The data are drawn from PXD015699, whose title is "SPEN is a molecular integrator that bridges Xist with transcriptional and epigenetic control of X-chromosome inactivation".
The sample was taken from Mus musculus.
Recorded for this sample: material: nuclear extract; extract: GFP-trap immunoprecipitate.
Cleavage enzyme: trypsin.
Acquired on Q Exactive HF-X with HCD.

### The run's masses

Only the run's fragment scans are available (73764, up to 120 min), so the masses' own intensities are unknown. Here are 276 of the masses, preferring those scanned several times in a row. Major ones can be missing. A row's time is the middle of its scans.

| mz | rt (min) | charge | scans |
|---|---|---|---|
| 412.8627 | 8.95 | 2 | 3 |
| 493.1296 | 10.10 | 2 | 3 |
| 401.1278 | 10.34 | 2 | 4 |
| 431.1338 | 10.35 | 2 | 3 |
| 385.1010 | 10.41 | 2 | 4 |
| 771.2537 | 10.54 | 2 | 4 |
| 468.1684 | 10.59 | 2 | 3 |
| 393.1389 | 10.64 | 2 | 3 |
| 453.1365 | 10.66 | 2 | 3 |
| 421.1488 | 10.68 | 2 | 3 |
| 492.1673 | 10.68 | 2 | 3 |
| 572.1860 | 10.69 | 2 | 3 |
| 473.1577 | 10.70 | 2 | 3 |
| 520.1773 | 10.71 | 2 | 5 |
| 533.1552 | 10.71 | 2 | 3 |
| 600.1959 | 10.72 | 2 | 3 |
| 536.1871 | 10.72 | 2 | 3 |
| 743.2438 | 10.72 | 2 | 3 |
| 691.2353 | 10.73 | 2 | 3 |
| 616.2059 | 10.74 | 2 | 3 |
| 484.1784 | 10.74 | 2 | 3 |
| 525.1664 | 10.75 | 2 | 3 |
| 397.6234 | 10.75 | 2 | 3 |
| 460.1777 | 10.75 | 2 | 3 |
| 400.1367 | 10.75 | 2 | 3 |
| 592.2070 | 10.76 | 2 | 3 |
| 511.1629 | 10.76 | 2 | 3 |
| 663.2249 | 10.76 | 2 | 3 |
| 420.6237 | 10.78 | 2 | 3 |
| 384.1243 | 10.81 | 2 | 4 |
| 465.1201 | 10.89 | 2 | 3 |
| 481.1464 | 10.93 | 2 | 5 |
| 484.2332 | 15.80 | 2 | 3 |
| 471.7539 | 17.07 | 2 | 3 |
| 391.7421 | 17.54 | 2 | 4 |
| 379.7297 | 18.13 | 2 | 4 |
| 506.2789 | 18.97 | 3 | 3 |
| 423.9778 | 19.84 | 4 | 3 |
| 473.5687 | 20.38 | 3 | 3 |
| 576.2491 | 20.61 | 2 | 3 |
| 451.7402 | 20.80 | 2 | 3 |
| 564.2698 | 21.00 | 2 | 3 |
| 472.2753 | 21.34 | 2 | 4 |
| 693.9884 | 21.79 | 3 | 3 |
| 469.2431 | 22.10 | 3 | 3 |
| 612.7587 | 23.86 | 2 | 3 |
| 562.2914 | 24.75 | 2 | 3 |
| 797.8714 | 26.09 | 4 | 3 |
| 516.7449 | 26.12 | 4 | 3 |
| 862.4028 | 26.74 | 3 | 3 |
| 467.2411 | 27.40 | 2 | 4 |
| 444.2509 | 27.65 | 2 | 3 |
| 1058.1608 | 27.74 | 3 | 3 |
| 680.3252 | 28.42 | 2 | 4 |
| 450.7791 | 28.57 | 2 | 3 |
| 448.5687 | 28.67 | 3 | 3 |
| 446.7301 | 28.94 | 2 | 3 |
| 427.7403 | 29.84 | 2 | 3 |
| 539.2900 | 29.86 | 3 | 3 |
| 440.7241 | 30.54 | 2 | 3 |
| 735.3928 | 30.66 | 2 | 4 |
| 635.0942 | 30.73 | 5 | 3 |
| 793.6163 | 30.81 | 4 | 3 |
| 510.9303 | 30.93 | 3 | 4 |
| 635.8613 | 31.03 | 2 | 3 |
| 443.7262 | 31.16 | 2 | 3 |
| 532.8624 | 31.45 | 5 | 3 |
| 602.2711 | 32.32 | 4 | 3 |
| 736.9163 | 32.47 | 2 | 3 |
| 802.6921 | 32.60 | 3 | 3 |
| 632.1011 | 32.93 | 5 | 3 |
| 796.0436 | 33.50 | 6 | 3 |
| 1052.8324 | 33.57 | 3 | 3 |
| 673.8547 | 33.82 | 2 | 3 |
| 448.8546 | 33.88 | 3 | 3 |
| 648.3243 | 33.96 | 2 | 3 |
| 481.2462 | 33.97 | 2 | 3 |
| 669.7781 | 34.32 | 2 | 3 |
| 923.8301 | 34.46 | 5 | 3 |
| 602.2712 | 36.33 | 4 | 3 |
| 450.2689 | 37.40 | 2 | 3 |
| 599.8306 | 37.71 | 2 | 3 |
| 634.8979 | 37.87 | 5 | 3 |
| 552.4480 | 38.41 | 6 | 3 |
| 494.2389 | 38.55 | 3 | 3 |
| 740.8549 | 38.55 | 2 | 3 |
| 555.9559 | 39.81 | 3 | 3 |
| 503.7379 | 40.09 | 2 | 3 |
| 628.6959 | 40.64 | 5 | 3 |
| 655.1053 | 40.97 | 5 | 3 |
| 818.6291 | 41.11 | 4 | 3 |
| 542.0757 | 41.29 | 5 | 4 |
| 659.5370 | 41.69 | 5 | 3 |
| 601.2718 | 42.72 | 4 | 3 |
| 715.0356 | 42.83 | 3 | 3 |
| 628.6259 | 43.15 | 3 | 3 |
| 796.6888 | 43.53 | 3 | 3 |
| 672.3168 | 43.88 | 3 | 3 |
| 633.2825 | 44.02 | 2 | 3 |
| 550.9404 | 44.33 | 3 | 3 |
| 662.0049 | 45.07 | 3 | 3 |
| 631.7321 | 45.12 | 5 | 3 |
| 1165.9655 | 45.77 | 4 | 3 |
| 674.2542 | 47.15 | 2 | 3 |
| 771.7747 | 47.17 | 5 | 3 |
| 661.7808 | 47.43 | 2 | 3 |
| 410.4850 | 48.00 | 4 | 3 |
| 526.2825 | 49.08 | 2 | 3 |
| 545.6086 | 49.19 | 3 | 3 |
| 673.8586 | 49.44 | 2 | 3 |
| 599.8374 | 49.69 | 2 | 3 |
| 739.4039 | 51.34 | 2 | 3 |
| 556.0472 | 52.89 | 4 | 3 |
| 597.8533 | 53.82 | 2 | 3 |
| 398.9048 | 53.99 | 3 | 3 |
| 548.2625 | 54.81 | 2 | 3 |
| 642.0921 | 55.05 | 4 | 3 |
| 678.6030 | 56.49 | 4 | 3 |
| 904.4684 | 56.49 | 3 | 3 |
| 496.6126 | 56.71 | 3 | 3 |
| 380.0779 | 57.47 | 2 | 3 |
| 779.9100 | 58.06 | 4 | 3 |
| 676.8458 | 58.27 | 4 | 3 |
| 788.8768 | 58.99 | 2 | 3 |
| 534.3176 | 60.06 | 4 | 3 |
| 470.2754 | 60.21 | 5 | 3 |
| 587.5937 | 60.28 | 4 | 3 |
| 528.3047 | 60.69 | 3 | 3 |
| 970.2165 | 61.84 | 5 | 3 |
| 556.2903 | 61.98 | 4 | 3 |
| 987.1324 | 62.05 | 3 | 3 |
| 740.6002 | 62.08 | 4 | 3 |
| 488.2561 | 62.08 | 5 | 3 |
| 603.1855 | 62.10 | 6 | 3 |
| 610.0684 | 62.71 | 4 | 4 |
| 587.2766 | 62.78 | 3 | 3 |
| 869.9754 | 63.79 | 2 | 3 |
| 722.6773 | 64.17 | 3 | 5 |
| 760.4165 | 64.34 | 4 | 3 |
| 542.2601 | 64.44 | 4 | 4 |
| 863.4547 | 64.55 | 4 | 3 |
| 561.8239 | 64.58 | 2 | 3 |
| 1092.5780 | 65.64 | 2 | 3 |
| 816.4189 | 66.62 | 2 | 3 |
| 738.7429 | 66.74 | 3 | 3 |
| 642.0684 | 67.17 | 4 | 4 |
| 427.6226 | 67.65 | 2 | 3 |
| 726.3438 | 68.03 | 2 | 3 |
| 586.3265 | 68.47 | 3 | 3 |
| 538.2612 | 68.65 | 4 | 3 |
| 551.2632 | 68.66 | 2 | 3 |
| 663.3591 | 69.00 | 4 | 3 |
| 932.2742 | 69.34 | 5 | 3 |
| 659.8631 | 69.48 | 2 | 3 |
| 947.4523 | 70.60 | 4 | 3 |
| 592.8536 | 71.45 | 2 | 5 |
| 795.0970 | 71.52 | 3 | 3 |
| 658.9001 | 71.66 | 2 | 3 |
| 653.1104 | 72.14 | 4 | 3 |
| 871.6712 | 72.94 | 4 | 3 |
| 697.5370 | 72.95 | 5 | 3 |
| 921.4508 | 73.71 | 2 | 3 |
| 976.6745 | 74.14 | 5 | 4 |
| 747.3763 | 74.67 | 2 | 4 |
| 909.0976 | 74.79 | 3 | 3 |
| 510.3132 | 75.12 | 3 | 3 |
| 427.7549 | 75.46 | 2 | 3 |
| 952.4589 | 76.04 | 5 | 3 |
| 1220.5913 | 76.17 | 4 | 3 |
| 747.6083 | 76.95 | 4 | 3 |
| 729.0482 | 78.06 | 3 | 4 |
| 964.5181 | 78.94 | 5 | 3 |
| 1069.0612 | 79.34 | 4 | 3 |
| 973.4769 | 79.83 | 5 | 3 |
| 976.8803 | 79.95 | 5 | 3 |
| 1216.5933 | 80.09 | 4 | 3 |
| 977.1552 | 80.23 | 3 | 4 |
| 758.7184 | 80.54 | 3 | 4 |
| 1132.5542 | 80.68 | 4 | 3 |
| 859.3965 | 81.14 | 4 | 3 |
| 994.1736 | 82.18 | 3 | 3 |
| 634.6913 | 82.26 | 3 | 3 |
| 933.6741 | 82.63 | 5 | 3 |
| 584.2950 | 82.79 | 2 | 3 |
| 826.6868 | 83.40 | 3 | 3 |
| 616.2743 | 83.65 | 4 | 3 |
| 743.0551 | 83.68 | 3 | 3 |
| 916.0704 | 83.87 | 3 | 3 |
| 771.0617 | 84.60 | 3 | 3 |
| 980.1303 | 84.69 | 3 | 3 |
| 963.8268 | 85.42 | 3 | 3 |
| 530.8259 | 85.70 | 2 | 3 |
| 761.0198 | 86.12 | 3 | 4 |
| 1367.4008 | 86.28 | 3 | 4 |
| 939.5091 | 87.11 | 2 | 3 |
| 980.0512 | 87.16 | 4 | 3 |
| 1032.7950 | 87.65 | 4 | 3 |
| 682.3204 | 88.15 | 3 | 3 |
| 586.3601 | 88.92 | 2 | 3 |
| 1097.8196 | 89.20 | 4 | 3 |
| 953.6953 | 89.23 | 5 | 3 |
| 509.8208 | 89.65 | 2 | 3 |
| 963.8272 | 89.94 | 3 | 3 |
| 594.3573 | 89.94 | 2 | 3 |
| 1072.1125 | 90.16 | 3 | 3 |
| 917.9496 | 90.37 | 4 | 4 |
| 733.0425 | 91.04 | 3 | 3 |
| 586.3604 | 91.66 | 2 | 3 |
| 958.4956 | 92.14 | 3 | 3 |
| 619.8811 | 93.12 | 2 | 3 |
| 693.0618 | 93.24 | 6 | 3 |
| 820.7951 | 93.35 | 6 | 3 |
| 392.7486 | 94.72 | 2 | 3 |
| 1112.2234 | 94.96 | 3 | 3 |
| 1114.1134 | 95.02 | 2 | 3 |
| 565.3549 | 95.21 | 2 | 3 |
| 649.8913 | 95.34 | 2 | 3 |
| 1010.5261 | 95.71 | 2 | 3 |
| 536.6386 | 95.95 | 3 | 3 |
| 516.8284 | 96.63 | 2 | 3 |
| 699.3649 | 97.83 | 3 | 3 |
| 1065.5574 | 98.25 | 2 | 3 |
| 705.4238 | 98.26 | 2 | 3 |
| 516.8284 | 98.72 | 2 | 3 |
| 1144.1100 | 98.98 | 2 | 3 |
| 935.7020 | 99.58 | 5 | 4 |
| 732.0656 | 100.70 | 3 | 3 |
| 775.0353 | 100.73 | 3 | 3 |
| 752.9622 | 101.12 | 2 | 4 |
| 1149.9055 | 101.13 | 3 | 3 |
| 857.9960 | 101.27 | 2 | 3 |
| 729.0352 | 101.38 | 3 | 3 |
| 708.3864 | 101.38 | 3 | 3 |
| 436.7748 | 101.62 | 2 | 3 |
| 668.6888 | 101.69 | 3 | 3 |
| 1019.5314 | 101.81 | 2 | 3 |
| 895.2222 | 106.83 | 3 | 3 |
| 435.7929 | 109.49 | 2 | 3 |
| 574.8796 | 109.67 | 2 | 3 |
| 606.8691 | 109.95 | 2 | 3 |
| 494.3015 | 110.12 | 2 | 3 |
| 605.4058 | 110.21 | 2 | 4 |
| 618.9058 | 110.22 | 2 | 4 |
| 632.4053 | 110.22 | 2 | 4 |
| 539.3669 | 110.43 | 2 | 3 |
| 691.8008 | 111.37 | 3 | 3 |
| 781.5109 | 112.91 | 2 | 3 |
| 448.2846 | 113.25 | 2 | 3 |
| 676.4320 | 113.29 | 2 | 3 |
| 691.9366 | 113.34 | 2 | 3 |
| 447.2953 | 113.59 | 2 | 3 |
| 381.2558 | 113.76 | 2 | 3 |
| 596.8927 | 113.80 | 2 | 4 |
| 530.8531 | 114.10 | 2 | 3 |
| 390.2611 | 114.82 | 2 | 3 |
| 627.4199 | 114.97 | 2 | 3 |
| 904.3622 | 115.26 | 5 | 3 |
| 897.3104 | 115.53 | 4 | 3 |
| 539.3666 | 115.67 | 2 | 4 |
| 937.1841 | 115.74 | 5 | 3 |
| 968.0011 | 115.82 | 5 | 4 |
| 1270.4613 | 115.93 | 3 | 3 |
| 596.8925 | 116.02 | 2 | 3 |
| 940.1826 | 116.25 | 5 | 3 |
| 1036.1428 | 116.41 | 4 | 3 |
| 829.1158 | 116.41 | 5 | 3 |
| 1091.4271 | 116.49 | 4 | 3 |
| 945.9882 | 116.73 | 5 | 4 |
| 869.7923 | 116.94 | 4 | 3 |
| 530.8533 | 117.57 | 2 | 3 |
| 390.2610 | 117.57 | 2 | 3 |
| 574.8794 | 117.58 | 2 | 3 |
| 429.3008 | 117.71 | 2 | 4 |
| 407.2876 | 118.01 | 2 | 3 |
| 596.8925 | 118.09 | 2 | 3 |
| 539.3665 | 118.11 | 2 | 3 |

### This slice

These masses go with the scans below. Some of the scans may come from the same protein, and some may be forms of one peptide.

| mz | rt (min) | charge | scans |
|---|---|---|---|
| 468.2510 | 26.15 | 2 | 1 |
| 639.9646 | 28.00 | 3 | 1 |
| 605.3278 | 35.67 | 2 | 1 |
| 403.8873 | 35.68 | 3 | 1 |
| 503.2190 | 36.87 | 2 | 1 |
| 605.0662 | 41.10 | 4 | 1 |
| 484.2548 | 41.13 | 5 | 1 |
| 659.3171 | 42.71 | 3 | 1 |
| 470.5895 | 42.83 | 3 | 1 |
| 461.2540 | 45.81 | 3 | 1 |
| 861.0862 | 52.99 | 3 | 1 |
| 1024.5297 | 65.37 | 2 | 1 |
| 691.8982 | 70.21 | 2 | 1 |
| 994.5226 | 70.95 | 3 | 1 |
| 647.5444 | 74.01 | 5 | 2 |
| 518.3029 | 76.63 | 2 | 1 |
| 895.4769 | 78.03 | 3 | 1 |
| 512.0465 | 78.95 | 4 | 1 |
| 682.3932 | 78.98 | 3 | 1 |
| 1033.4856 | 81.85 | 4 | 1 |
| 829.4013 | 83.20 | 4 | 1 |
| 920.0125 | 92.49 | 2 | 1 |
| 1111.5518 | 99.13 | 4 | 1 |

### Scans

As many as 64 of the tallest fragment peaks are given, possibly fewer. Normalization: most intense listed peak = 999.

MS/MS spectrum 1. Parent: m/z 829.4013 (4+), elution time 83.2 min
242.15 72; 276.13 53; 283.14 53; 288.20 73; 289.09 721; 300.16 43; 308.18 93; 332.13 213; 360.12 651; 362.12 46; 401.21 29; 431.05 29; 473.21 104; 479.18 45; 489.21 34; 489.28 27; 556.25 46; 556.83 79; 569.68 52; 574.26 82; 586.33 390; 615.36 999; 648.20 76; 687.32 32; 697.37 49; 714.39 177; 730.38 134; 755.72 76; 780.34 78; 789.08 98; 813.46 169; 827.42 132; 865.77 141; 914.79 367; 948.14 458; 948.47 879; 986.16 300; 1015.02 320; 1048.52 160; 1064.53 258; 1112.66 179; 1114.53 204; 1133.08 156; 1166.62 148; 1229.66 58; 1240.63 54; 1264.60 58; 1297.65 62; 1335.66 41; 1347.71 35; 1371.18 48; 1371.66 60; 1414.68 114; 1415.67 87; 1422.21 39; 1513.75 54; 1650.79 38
Peptide call: [+42.0106]-MDALTFDDVHVHFTREEWSLLDPSQKR (90%)
Assignments: b2 at 289.09, internal-DAL at 300.16, y5++ at 308.18, a3 at 332.13, b3 at 360.12, internal-DALT at 401.21, b4 at 473.21, internal-TFDD at 479.18, b5-H2O at 556.25, b5 at 574.26, y5 at 615.36, y6 at 730.38, y18+++ at 755.72, y23+++ at 948.14, y23+++ 13C at 948.47, y16++ at 1015.02, y18++ at 1133.08, y10 at 1229.66, y21++ at 1297.65, y22++ at 1371.18, y25++ at 1513.75

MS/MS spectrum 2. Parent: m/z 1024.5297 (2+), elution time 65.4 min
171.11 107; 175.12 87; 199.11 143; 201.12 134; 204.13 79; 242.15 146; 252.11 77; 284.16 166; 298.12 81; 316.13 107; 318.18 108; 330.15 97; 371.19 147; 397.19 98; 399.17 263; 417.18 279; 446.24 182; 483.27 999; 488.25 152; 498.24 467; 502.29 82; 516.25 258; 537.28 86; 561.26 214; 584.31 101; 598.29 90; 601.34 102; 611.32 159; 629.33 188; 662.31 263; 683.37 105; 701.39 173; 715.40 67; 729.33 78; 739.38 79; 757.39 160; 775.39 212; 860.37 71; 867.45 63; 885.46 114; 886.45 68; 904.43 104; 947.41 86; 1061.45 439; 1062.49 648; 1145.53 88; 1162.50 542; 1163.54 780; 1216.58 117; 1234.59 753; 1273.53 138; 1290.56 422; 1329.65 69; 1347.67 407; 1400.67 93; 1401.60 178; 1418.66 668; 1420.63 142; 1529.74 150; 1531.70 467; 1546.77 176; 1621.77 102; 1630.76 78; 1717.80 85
Peptide call: VTTSLQALATGTELTDQNGK (99%)
Assignments: b2 at 201.12, y2 at 204.13, b3-H2O at 284.16, y3 at 318.18, b4-H2O at 371.19, y4 at 446.24, b5 at 502.29, y5 at 561.26, y6 at 662.31, b7-H2O at 683.37, b7 at 701.39, y7-H2O at 757.39, y7 at 775.39, y8 at 904.43, y11-H2O at 1145.53, y12-H2O at 1216.58, y12 at 1234.59, y13-H2O at 1329.65, y13 at 1347.67, y15-NH3 at 1529.74, y15 at 1546.77
Another precursor seems to contribute: TPMSVLQQTGGSMMDGPGPR, charge 2, m/z 1023.97; its peaks: y1 at 175.12, b2 at 199.11, b3 at 330.15, b4 at 417.18, y5 at 483.27, b5 at 516.25, y6 at 598.29, b6 at 629.33, y7 at 729.33, y8 at 860.37, y9 at 947.41, y11 at 1061.45, y12 at 1162.50, y13 at 1290.56, y15 at 1531.70, y16 at 1630.76, y17 at 1717.80

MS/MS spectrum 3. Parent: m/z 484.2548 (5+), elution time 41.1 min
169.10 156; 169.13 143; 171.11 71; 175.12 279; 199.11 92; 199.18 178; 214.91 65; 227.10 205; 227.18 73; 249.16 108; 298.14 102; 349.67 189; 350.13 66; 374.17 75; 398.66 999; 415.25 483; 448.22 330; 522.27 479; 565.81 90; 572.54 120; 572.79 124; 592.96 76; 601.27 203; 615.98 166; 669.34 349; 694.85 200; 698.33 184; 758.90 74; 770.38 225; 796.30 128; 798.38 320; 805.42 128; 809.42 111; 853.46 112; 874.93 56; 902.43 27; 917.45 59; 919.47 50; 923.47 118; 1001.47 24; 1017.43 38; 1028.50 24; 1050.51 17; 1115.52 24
Peptide call: IQAMKPMTKEEWDARQSVIR (90%)
Assignments: y1 at 175.12, y7++ at 415.25, y9++ at 565.81, y15+++ at 615.98, y11++ at 694.85, y12++ at 758.90, y13++ at 809.42, y15++ at 923.47
Another precursor seems to contribute: APEFPSYR, charge 2, m/z 483.74; its peaks: b2 at 169.10, b3 at 298.14, y4 at 522.27, y5 at 669.34, y6 at 798.38

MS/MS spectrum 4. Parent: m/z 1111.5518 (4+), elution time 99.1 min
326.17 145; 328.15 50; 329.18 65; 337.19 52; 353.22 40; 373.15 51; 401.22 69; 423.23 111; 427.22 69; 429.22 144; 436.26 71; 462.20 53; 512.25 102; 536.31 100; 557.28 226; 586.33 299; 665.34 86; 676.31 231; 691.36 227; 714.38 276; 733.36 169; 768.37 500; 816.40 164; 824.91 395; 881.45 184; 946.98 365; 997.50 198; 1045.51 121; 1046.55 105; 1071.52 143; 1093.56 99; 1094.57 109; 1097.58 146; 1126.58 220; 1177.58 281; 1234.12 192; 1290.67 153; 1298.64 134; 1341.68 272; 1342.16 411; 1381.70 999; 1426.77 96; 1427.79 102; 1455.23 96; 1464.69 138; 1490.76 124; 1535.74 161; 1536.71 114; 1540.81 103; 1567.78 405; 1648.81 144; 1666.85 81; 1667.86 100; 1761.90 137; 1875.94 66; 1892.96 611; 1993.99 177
Peptide call: SPIMQGNTEQHQLALISQLCGSITPEVWPNVDKYELFEK (90%)
Assignments: internal-PEV at 326.17, internal-TPE at 328.15, internal-ISQ at 329.18, a4 at 401.22, y3 at 423.23, internal-TPEV at 427.22, b4 at 429.22, internal-PEVW at 512.25, y4 at 536.31, b5 at 557.28, y5 at 665.34, b12++ at 676.31, y11++ at 691.36, b14++ at 768.37, b15-NH3++ at 816.40, b15++ at 824.91, b16++ at 881.45, y15++ at 946.98, y16++ at 997.50, y17-NH3++ at 1045.51, y8 at 1071.52, y20++ at 1177.58, y21++ at 1234.12, y23++ at 1341.68, y11 at 1381.70, b13 at 1464.69, b14 at 1535.74, y12 at 1567.78, b15 at 1648.81, y13 at 1666.85, b16 at 1761.90, y15-NH3 at 1875.94, y15 at 1892.96, y16 at 1993.99

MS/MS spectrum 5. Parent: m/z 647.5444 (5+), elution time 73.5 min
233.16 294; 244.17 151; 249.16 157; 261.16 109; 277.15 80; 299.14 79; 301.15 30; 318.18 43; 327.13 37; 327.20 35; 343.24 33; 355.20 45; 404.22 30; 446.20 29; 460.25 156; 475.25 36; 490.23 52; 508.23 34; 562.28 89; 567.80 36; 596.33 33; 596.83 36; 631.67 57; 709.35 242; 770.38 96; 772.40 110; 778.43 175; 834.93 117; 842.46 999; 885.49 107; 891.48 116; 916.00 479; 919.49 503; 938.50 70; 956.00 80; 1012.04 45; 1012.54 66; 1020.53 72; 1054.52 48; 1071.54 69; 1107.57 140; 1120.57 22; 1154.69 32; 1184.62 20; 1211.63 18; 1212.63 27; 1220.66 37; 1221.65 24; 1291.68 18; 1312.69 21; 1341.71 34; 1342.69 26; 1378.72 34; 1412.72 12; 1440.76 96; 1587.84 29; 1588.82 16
Peptide call: unidentified
Several fragments fit a peptide of similar m/z: NVSYVSAISTPIFSAQEK, charge 3, m/z 647.67; its peaks: b3 at 301.15, y3 at 404.22, y4 at 475.25, y5 at 562.28, y6 at 709.35, y8 at 919.49, y9 at 1020.53, y10 at 1107.57, y13 at 1378.72

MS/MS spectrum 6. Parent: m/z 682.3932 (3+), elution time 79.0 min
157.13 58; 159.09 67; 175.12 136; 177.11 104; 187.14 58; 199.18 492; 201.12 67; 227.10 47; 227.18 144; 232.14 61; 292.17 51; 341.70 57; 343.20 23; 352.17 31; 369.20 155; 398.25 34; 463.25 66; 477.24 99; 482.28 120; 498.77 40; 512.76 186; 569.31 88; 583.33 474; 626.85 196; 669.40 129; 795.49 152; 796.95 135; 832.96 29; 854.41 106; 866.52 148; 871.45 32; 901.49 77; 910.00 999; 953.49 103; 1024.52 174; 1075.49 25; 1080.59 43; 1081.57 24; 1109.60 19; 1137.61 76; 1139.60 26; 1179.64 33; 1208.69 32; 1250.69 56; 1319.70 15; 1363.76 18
Peptide call: LLPELRDWGVALVTLHGR (99%)
Assignments: imm(W) at 159.09, y1 at 175.12, a2 at 199.18, internal-VT at 201.12, internal-PE at 227.10, b2 at 227.18, y2 at 232.14, y5++ at 292.17, y6++ at 341.70, y3-NH3 at 352.17, y3 at 369.20, y7++ at 398.25, y4 at 482.28, y5 at 583.33, y7 at 795.49, y14++ at 796.95, y8 at 866.52, y16-NH3++ at 901.49, y16++ at 910.00, b9 at 1080.59, b10 at 1179.64, y11 at 1208.69, b11 at 1250.69, b12 at 1363.76

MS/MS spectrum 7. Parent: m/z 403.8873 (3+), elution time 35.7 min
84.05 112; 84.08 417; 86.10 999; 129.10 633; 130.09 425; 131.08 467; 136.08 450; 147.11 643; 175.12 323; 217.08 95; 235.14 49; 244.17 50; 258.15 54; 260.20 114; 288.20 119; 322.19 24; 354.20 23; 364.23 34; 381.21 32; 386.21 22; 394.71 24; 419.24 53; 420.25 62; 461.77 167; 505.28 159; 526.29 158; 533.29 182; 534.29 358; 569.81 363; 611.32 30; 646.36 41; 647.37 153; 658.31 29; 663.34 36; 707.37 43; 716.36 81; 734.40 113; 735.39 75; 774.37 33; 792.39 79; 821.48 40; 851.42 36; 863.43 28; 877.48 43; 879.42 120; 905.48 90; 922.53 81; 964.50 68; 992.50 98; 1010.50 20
Peptide call: ASETLREYLK (99%)
Assignments: imm(E-H2O) at 84.05, imm(K-NH3) at 84.08, imm(L/I) at 86.10, y1-H2O at 129.10, y1-NH3 at 130.09, a2 at 131.08, imm(Y) at 136.08, y1 at 147.11, internal-SE at 217.08, y2 at 260.20, y7++ at 461.77, y8++ at 526.29, y4-H2O at 534.29, y9++ at 569.81, y6 at 821.48, y7 at 922.53

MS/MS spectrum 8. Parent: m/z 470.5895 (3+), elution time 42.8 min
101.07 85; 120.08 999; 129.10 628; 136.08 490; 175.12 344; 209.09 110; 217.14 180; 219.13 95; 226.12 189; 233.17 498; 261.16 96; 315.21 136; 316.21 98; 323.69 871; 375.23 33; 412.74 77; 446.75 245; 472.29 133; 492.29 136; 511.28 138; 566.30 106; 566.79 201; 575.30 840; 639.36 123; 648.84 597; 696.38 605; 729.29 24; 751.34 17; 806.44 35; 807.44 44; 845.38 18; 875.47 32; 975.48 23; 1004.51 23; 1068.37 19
Peptide call: LFQETRYPSLR (99%)
Assignments: imm(Q) at 101.07, imm(F) at 120.08, imm(Y) at 136.08, y1 at 175.12, a2 at 233.17, b2 at 261.16, y3 at 375.23, y7++ at 446.75, y4 at 472.29, y8++ at 511.28, y9-H2O++ at 566.30, y9-NH3++ at 566.79, y9++ at 575.30, y10++ at 648.84, y7-NH3 at 875.47, y8-NH3 at 1004.51

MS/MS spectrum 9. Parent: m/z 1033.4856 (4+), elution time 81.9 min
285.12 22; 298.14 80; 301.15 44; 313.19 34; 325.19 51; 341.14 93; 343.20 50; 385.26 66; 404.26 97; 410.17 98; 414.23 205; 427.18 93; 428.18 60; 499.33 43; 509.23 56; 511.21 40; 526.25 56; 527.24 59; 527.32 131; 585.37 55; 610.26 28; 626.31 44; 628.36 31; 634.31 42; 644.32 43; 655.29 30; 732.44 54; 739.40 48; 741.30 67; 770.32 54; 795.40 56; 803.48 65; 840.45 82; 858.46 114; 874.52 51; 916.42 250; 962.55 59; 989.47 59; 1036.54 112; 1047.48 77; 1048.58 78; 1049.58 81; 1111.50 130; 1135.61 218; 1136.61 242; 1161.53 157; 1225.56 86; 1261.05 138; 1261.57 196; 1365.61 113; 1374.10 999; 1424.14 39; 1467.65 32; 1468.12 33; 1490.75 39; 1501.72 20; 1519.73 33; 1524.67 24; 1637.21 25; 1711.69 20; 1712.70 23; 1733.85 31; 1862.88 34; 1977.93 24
Peptide call: LTQAITETPENSVPEAEVEDDEGWMSHVLQFEDKTR (90%)
Assignments: internal-PEA at 298.14, internal-TQA at 301.15, internal-QAI at 313.19, b3-H2O at 325.19, internal-PEN at 341.14, b3 at 343.20, y3 at 404.26, b4 at 414.23, internal-PEAE at 427.18, internal-PENS at 428.18, a5 at 499.33, internal-PEAEV at 526.25, internal-PENSV at 527.24, b5 at 527.32, b6 at 628.36, internal-PEAEVE at 655.29, b7-H2O at 739.40, y6 at 795.40, b8-H2O at 840.45, b8 at 858.46, y23+++ at 916.42, y16++ at 989.47, y8 at 1036.54, y18++ at 1111.50, y9 at 1135.61, y9 13C at 1136.61, y20++ at 1225.56, y21++ at 1261.05, y23-NH3++ at 1365.61, y23++ at 1374.10, y12 at 1490.75, y28++ at 1637.21, y14 at 1733.85, y15 at 1862.88, y16 at 1977.93
Another precursor seems to contribute: SGTIESGGVLKTEDGSWSGISSSAAFSIIPR, charge 3, m/z 1032.86; its peaks: y3 at 385.26, y5 at 585.37, y6 at 732.44, y7 at 803.48, y10 at 1048.58

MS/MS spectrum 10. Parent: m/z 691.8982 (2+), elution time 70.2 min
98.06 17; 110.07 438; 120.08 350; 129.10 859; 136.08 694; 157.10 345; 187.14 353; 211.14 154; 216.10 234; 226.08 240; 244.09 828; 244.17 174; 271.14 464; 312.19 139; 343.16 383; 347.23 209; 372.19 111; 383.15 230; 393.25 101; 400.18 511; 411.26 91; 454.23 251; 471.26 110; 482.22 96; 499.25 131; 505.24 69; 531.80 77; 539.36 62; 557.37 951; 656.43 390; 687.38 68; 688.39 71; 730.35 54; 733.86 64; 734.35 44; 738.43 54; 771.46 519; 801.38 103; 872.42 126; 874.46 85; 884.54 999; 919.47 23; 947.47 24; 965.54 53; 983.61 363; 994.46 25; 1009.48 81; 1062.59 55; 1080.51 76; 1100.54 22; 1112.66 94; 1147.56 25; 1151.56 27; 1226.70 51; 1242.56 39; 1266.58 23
Peptide call: GVNEVLDVPLTVK (99%)
Assignments: a2 at 129.10, b2 at 157.10, internal-PL at 211.14, internal-NE-CO at 216.10, internal-NE-H2O at 226.08, internal-NE at 244.09, b3 at 271.14, internal-PLT at 312.19, internal-VNE at 343.16, y3 at 347.23, a4 at 372.19, b4-NH3 at 383.15, b4 at 400.18, internal-VPLT at 411.26, a5 at 471.26, b5-NH3 at 482.22, b5 at 499.25, y5-H2O at 539.36, y5 at 557.37, y6 at 656.43, y7 at 771.46, y8 at 884.54, y9 at 983.61, y10 at 1112.66, y11 at 1226.70
Another precursor seems to contribute: TIDYRKGDSWAYIQYESLDAAHAAWTHMR, charge 5, m/z 691.93; its peaks: y5 at 730.35, y6 at 801.38, y7 at 872.42, y8 at 1009.48, y9 at 1080.51, y10 at 1151.56, y11 at 1266.58

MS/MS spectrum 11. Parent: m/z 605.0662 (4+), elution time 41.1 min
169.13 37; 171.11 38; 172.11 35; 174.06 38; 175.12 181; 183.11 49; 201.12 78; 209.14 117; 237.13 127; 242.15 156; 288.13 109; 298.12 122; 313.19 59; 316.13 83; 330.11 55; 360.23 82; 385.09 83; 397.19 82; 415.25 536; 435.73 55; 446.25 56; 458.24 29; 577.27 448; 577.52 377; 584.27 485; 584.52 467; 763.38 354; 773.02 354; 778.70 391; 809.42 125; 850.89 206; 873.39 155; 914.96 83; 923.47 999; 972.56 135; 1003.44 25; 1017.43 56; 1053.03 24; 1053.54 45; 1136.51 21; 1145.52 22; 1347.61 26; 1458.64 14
The same neutral mass as scan 3, in a different charge state and at about the same time. Shared peaks include scan 3's y1, y7++, y13++ and y15++.
Peptide call: IQAMKPMTKEEWDARQSVIR (90%)
Assignments: y1 at 175.12, b2 at 242.15, b3 at 313.19, y7++ at 415.25, internal-KPMT at 458.24, y13++ at 809.42, y15-NH3++ at 914.96, y15++ at 923.47, y17++ at 1053.03, y17++ 13C at 1053.54

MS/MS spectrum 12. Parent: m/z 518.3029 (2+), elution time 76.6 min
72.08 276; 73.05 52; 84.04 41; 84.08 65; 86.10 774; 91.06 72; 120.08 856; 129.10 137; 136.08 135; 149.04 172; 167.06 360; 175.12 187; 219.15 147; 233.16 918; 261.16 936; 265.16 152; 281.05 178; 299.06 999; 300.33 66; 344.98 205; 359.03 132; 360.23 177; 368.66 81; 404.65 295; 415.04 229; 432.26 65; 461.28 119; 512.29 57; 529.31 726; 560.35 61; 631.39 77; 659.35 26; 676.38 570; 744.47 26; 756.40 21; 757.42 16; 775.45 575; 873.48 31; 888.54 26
Peptide call: FLVFPSLGR (99%)
Assignments: imm(V) at 72.08, imm(L/I) at 86.10, imm(F) at 120.08, y1 at 175.12, a2 at 233.16, b2 at 261.16, y5++ at 265.16, b3 at 360.23, y4 at 432.26, y5-NH3 at 512.29, y5 at 529.31, y6-NH3 at 659.35, y6 at 676.38, y7 at 775.45

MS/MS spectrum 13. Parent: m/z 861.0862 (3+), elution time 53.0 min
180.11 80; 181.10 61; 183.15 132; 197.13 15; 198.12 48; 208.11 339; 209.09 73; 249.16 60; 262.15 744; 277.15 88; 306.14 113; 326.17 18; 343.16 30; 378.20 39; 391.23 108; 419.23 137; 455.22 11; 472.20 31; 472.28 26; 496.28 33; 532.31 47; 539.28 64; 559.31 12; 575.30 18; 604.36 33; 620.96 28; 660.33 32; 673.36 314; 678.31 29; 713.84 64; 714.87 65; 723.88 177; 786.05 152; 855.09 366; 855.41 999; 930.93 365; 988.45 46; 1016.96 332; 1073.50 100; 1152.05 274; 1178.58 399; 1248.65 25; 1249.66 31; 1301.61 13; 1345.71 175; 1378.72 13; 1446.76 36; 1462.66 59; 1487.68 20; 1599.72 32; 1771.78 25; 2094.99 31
Peptide call: QPPLLGDHPAEYGEGRGFPSVDSR (90%)
Assignments: a2 at 198.12, b2-H2O at 208.11, b2-NH3 at 209.09, y2 at 262.15, b3-NH3 at 306.14, b4-NH3 at 419.23, internal-PLLGD at 496.28, b5-NH3 at 532.31, y10++ at 539.28, y6 at 660.33, y13++ at 713.84, y22+++ at 786.05, precursor-NH3+++ at 855.41, y17++ at 930.93, y18++ at 988.45, y19++ at 1016.96, y20++ at 1073.50, b22-NH3++ at 1152.05, y22++ at 1178.58, b12-NH3 at 1301.61, b14-NH3 at 1487.68
Another precursor seems to contribute: IYTPVEESSIGKFPR, charge 2, m/z 861.96; its peaks: b2 at 277.15, b3 at 378.20, y5 at 604.36, y11 at 1248.65, y12 at 1345.71, y13 at 1446.76

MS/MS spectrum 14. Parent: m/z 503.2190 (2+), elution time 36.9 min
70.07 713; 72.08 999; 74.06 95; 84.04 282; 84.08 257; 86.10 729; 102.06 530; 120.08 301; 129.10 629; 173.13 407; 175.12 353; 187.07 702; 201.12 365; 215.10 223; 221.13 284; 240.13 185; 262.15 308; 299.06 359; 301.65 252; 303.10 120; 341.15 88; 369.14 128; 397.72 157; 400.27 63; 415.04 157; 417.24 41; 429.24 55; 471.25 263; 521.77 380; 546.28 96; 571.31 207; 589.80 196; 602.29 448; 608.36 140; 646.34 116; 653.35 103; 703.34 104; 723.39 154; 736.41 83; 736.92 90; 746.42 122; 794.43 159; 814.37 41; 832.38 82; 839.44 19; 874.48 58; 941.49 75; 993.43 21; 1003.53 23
Peptide call: [+42.0106]-METPQDSR (99%)
Assignments: imm(P) at 70.07, imm(T) at 74.06, imm(E-H2O) at 84.04, imm(E) at 102.06, y1 at 175.12, y2 at 262.15, y5++ at 301.65, b2 at 303.10, internal-PQD at 341.15, y5 at 602.29, y6 at 703.34, y7-H2O at 814.37, y7 at 832.38

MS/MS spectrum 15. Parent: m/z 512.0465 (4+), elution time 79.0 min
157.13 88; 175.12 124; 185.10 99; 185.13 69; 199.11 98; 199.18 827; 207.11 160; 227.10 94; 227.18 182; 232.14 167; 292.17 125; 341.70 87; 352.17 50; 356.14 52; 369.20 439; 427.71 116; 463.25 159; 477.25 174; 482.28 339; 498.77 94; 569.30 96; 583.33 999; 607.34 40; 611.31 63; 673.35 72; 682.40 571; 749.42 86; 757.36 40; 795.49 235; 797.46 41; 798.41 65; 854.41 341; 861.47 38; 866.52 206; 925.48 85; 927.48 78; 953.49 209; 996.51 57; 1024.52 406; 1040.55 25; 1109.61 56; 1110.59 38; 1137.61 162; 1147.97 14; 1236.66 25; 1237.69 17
Same neutral mass as scan 6, at another charge and at about the same time. Recurring here: that scan's y2, y3, y4, y5, y5++, y6++, y7 and y8.
Peptide call: LLPELRDWGVALVTLHGR (99%)
Assignments: internal-AL-CO at 157.13, y1 at 175.12, y3++ at 185.10, internal-AL at 185.13, internal-PE-CO at 199.11, a2 at 199.18, internal-PE at 227.10, b2 at 227.18, y2 at 232.14, y5++ at 292.17, y6++ at 341.70, y3-NH3 at 352.17, y3 at 369.20, y4 at 482.28, y5 at 583.33, internal-PELRD at 611.31, y6 at 682.40, y7 at 795.49, y15++ at 861.47, y8 at 866.52

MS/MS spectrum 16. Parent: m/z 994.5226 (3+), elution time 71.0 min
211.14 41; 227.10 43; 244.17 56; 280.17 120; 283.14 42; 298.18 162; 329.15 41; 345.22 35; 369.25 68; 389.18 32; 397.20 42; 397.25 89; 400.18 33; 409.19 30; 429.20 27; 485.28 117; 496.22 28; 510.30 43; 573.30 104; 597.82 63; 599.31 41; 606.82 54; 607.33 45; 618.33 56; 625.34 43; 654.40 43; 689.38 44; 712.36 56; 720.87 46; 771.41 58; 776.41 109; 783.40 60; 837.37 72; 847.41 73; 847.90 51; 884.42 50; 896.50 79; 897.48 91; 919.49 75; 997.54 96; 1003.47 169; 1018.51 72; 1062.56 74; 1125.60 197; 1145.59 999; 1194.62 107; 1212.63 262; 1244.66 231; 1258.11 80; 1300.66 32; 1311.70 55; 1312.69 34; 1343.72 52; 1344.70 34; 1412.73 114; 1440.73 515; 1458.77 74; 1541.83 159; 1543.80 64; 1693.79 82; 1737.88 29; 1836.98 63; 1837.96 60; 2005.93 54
Peptide call: AEQALNRLTQSPMPTVVPETTVAMATPK (99%)
Assignments: internal-PE at 227.10, y2 at 244.17, internal-PTV-H2O at 280.17, internal-PTV at 298.18, b3 at 329.15, y3 at 345.22, internal-PTVV at 397.25, b4 at 400.18, internal-NRLT at 485.28, y11++ at 573.30, b11-H2O++ at 597.82, b11++ at 606.82, y6 at 618.33, internal-PMPTVV at 625.34, b13-NH3++ at 712.36, b13++ at 720.87, y15++ at 771.41, b7 at 783.40, b8 at 896.50, y9 at 919.49, b9 at 997.54, b10 at 1125.60, y11 at 1145.59, b11-H2O at 1194.62, b11 at 1212.63, y12 at 1244.66, y13 at 1343.72, a13 at 1412.73, b13 at 1440.73, y15 at 1541.83, b16 at 1737.88, b17 at 1836.98

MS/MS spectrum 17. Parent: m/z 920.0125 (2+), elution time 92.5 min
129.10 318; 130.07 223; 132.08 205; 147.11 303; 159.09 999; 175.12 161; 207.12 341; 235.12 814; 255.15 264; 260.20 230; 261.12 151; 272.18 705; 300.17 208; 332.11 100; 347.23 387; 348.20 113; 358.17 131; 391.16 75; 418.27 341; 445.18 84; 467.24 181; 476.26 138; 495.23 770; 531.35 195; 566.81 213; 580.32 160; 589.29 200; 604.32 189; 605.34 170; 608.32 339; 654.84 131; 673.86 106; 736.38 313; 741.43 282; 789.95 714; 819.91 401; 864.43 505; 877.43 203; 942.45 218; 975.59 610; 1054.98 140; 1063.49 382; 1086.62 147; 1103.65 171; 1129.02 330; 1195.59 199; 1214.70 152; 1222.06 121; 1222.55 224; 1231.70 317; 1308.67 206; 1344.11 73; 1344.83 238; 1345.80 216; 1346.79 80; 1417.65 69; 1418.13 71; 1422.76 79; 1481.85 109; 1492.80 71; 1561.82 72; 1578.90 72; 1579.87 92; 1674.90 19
Peptide call: [+42.0106]-AFPHLQQPSFLLASLK (99%)
Assignments: y1-H2O at 129.10, y1 at 147.11, internal-PH-CO at 207.12, internal-PH at 235.12, y2 at 260.20, b2 at 261.12, y3 at 347.23, b3 at 358.17, y4 at 418.27, a4 at 467.24, internal-PHLQ at 476.26, b4 at 495.23, y5 at 531.35, a5 at 580.32, b10-H2O++ at 589.29, internal-PHLQQ at 604.32, b5 at 608.32, b11++ at 654.84, b6 at 736.38, y13++ at 741.43, y14++ at 789.95, b7 at 864.43, y9 at 975.59, y10-NH3 at 1086.62, y10 at 1103.65, b10 at 1195.59, y11 at 1231.70, b11 at 1308.67, y13 at 1481.85, b13 at 1492.80, b14-H2O at 1561.82, y14 at 1578.90, b15-H2O at 1674.90

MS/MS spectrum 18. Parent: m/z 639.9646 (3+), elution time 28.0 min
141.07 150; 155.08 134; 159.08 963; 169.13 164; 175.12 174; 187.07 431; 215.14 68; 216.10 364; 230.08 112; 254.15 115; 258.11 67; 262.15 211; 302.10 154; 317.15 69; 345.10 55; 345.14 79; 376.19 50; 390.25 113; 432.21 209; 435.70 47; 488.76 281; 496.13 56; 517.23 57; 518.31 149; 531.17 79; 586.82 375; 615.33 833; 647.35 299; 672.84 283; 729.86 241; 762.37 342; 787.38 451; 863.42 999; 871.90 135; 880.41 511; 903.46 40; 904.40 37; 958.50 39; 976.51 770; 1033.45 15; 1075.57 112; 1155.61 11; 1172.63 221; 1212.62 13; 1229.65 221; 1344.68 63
Peptide call: SAGEDNDGPVLTDEQKSR (99%)
Assignments: b2-H2O at 141.07, internal-GP at 155.08, b2 at 159.08, y1 at 175.12, internal-GE at 187.07, internal-LT at 215.14, b3 at 216.10, internal-DN at 230.08, internal-GPV at 254.15, internal-EQ at 258.11, y2 at 262.15, internal-GED at 302.10, y3 at 390.25, y7++ at 432.21, y8++ at 488.76, y4 at 518.31, y10++ at 586.82, y11++ at 615.33, y5 at 647.35, y12++ at 672.84, y13++ at 729.86, y6 at 762.37, y14++ at 787.38, y7 at 863.42, y16-NH3++ at 871.90, y16++ at 880.41, y8-H2O at 958.50, y8 at 976.51, y9 at 1075.57, y10-NH3 at 1155.61, y10 at 1172.63, y11-NH3 at 1212.62, y11 at 1229.65, y12 at 1344.68

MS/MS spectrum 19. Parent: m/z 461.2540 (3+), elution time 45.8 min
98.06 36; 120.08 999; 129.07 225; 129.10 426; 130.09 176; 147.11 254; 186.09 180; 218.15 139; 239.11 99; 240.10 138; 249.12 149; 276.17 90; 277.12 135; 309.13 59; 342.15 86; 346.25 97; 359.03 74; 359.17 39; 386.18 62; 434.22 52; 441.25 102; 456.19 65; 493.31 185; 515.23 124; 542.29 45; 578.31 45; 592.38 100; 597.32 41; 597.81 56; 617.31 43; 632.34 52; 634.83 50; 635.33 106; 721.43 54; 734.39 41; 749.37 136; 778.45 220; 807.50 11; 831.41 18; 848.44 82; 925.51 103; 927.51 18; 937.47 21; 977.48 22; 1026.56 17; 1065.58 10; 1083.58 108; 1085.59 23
Peptide call: IGQGTFGEVFKAK (99%)
Assignments: imm(F) at 120.08, y1-H2O at 129.10, y1-NH3 at 130.09, y1 at 147.11, internal-GQ at 186.09, y2 at 218.15, internal-TF at 249.12, internal-FK at 276.17, y3 at 346.25, y4 at 493.31, y10++ at 542.29, y5 at 592.38, y11-H2O++ at 597.32, y11-NH3++ at 597.81, y12++ at 634.83, y7 at 778.45, y8 at 925.51, y9 at 1026.56, y10-H2O at 1065.58, y10 at 1083.58
Another precursor seems to contribute: QQFEVNGHFFK, charge 3, m/z 460.89; its peaks: y3 at 441.25, y4 at 578.31, y5 at 635.33, y6 at 749.37, y7 at 848.44

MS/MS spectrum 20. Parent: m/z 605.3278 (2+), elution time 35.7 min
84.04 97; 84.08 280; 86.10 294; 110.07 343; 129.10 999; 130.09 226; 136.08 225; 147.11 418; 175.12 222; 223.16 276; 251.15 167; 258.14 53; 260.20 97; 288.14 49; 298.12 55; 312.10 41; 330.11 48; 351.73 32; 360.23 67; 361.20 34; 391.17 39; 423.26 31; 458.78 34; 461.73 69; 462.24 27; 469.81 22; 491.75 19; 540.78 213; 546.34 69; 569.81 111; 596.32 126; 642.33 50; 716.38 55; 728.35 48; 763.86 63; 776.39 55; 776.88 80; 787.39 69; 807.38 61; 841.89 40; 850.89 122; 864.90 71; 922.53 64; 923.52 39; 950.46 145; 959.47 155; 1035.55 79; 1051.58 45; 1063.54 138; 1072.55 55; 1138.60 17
The same neutral mass as scan 7, in a different charge state and at about the same time. The peaks in common include that scan's y1, y2, y7 and y9++.
Peptide call: ASETLREYLK (99%)
Assignments: imm(E-H2O) at 84.04, imm(K-NH3) at 84.08, imm(L/I) at 86.10, y1-H2O at 129.10, y1-NH3 at 130.09, imm(Y) at 136.08, y1 at 147.11, y2 at 260.20, y3 at 423.26, y9++ at 569.81, precursor-H2O++ at 596.32, b7 at 787.39, y7 at 922.53, b8 at 950.46, a9 at 1035.55, y8 at 1051.58, b9 at 1063.54, y9 at 1138.60

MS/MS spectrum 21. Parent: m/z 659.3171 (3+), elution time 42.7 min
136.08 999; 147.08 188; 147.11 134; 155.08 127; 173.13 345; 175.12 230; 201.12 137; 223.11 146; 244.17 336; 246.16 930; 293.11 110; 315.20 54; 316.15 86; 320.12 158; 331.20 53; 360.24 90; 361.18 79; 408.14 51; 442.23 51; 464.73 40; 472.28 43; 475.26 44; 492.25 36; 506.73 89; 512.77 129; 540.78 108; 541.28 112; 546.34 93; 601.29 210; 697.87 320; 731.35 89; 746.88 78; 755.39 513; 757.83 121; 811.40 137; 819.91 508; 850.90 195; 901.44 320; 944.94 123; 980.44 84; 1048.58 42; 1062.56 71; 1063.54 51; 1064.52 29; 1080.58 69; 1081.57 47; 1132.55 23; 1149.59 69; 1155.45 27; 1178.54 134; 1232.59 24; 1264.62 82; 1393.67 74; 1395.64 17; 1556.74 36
Peptide call: unassigned

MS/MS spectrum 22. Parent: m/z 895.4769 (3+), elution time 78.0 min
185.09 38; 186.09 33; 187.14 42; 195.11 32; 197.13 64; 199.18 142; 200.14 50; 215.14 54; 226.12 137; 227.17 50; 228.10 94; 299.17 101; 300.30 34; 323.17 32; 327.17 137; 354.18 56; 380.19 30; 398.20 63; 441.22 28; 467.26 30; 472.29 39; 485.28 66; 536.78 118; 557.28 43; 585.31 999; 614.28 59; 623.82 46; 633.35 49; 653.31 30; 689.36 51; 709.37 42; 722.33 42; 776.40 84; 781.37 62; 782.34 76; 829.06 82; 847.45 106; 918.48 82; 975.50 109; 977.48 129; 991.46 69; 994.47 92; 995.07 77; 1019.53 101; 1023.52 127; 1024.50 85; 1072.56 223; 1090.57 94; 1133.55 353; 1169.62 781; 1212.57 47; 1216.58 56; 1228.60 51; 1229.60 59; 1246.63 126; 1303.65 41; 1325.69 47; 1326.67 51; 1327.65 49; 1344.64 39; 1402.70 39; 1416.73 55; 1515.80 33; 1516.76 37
Peptide call: [+42.0106]-ANVADTKLYDILGVPPGASENELKK (99%)
Assignments: internal-PP at 195.11, internal-VP at 197.13, internal-IL-CO at 199.18, internal-PGA at 226.12, internal-IL at 227.17, b2 at 228.10, a3 at 299.17, internal-PPGA at 323.17, b3 at 327.17, b4-H2O at 380.19, b4 at 398.20, y10++ at 536.78, y11++ at 585.31, b6 at 614.28, b11++ at 623.82, y7 at 847.45, y8 at 918.48, y9 at 975.50, y10 at 1072.56, b10 at 1133.55, y11 at 1169.62, b11-NH3 at 1229.60, b11 at 1246.63, b13 at 1416.73, b14 at 1515.80

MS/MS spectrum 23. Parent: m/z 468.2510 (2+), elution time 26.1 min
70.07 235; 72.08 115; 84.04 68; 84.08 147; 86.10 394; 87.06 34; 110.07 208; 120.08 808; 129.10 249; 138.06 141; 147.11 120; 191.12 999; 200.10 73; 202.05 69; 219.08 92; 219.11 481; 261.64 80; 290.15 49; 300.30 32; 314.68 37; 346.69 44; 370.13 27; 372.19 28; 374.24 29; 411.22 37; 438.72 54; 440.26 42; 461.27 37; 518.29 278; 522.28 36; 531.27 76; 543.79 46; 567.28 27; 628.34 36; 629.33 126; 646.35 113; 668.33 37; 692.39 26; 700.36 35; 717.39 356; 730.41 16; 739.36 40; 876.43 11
Peptide call: AFAQGSNLK (99%)
Assignments: imm(Q-NH3) at 84.04, imm(K-NH3) at 84.08, imm(L/I) at 86.10, imm(N) at 87.06, imm(F) at 120.08, y1-H2O at 129.10, y1 at 147.11, a2 at 191.12, internal-AQ at 200.10, b2 at 219.11, b3 at 290.15, y6-H2O++ at 314.68, internal-GSNL at 372.19, y3 at 374.24, y4 at 461.27, y5 at 518.29, y6-H2O at 628.34, y6-NH3 at 629.33, y6 at 646.35, y7-NH3 at 700.36, y7 at 717.39

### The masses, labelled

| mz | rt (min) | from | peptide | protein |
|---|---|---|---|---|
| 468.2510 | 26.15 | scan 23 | AFAQGSNLK | Predicted gene 17067 (E9Q6S4) |
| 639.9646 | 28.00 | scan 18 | SAGEDNDGPVLTDEQKSR | Arl6ip4 |
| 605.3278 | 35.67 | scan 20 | ASETLREYLK | Vrk3 |
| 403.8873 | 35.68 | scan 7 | ASETLREYLK | Vrk3 |
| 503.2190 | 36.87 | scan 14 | [+42.0106]-METPQDSR | Rhox9 |
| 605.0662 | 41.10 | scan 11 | IQAMKPMTKEEWDARQSVIR | Arl6ip4 |
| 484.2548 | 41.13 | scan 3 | IQAMKPMTKEEWDARQSVIR | Arl6ip4 |
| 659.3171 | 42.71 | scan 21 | no label | - |
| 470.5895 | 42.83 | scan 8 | LFQETRYPSLR | a variant or close relative of Rhox9 |
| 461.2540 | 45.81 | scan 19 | IGQGTFGEVFKAK | Cdk9 |
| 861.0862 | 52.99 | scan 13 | QPPLLGDHPAEYGEGRGFPSVDSR | Hnrnpl |
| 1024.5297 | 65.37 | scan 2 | VTTSLQALATGTELTDQNGK | Vrk3 |
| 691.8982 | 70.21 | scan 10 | GVNEVLDVPLTVK | a variant or close relative of Dus3l |
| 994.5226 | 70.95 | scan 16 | AEQALNRLTQSPMPTVVPETTVAMATPK | Dus3l |
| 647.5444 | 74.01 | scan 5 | no label | - |
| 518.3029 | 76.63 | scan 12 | FLVFPSLGR | Vrk3 |
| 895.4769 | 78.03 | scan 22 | [+42.0106]-ANVADTKLYDILGVPPGASENELKK | Dnaja2 |
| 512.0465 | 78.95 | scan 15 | LLPELRDWGVALVTLHGR | Dus3l |
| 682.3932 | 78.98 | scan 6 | LLPELRDWGVALVTLHGR | Dus3l |
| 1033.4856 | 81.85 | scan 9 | LTQAITETPENSVPEAEVEDDEGWMSHVLQFEDKTR | Cwc27 |
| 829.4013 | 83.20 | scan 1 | [+42.0106]-MDALTFDDVHVHFTREEWSLLDPSQKR | Predicted gene 17067 (E9Q6S4) |
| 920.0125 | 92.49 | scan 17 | [+42.0106]-AFPHLQQPSFLLASLK | Smpd4 |
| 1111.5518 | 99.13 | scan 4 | SPIMQGNTEQHQLALISQLCGSITPEVWPNVDKYELFEK | Cdk9 |

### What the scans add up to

- Scans 1 and 23: 2 peptides of Predicted gene 17067 (Gm17067, E9Q6S4). These scans cover residues 1-27 and 167-175 of its 354 residues.
- Scans 2, 7, 12 and 20: 3 peptides of Serine/threonine-protein kinase VRK3 (Vrk3, Q8K3G5). These scans cover residues 124-143, 235-243 and 403-412 of its 453 residues.
- Scans 3, 11 and 18: 2 peptides of ADP-ribosylation factor-like protein 6-interacting protein 4 (Arl6ip4, Q9JM93). These scans cover residues 140-177 of its 229 residues.
- Scans 4 and 19: 2 peptides of Cyclin-dependent kinase 9 (Cdk9, Q99J95). These scans cover residues 25-37 and 226-264 of its 372 residues.
- Scans 6, 10, 15 and 16: 3 peptides of tRNA-dihydrouridine(47) synthase [NAD(P)(+)]-like (Dus3l, Q91XI1) or of its close relatives.
- Scans 8 and 14: 2 peptides of Homeobox protein GPBOX (Rhox9, Q9EQM5) or of its close relatives.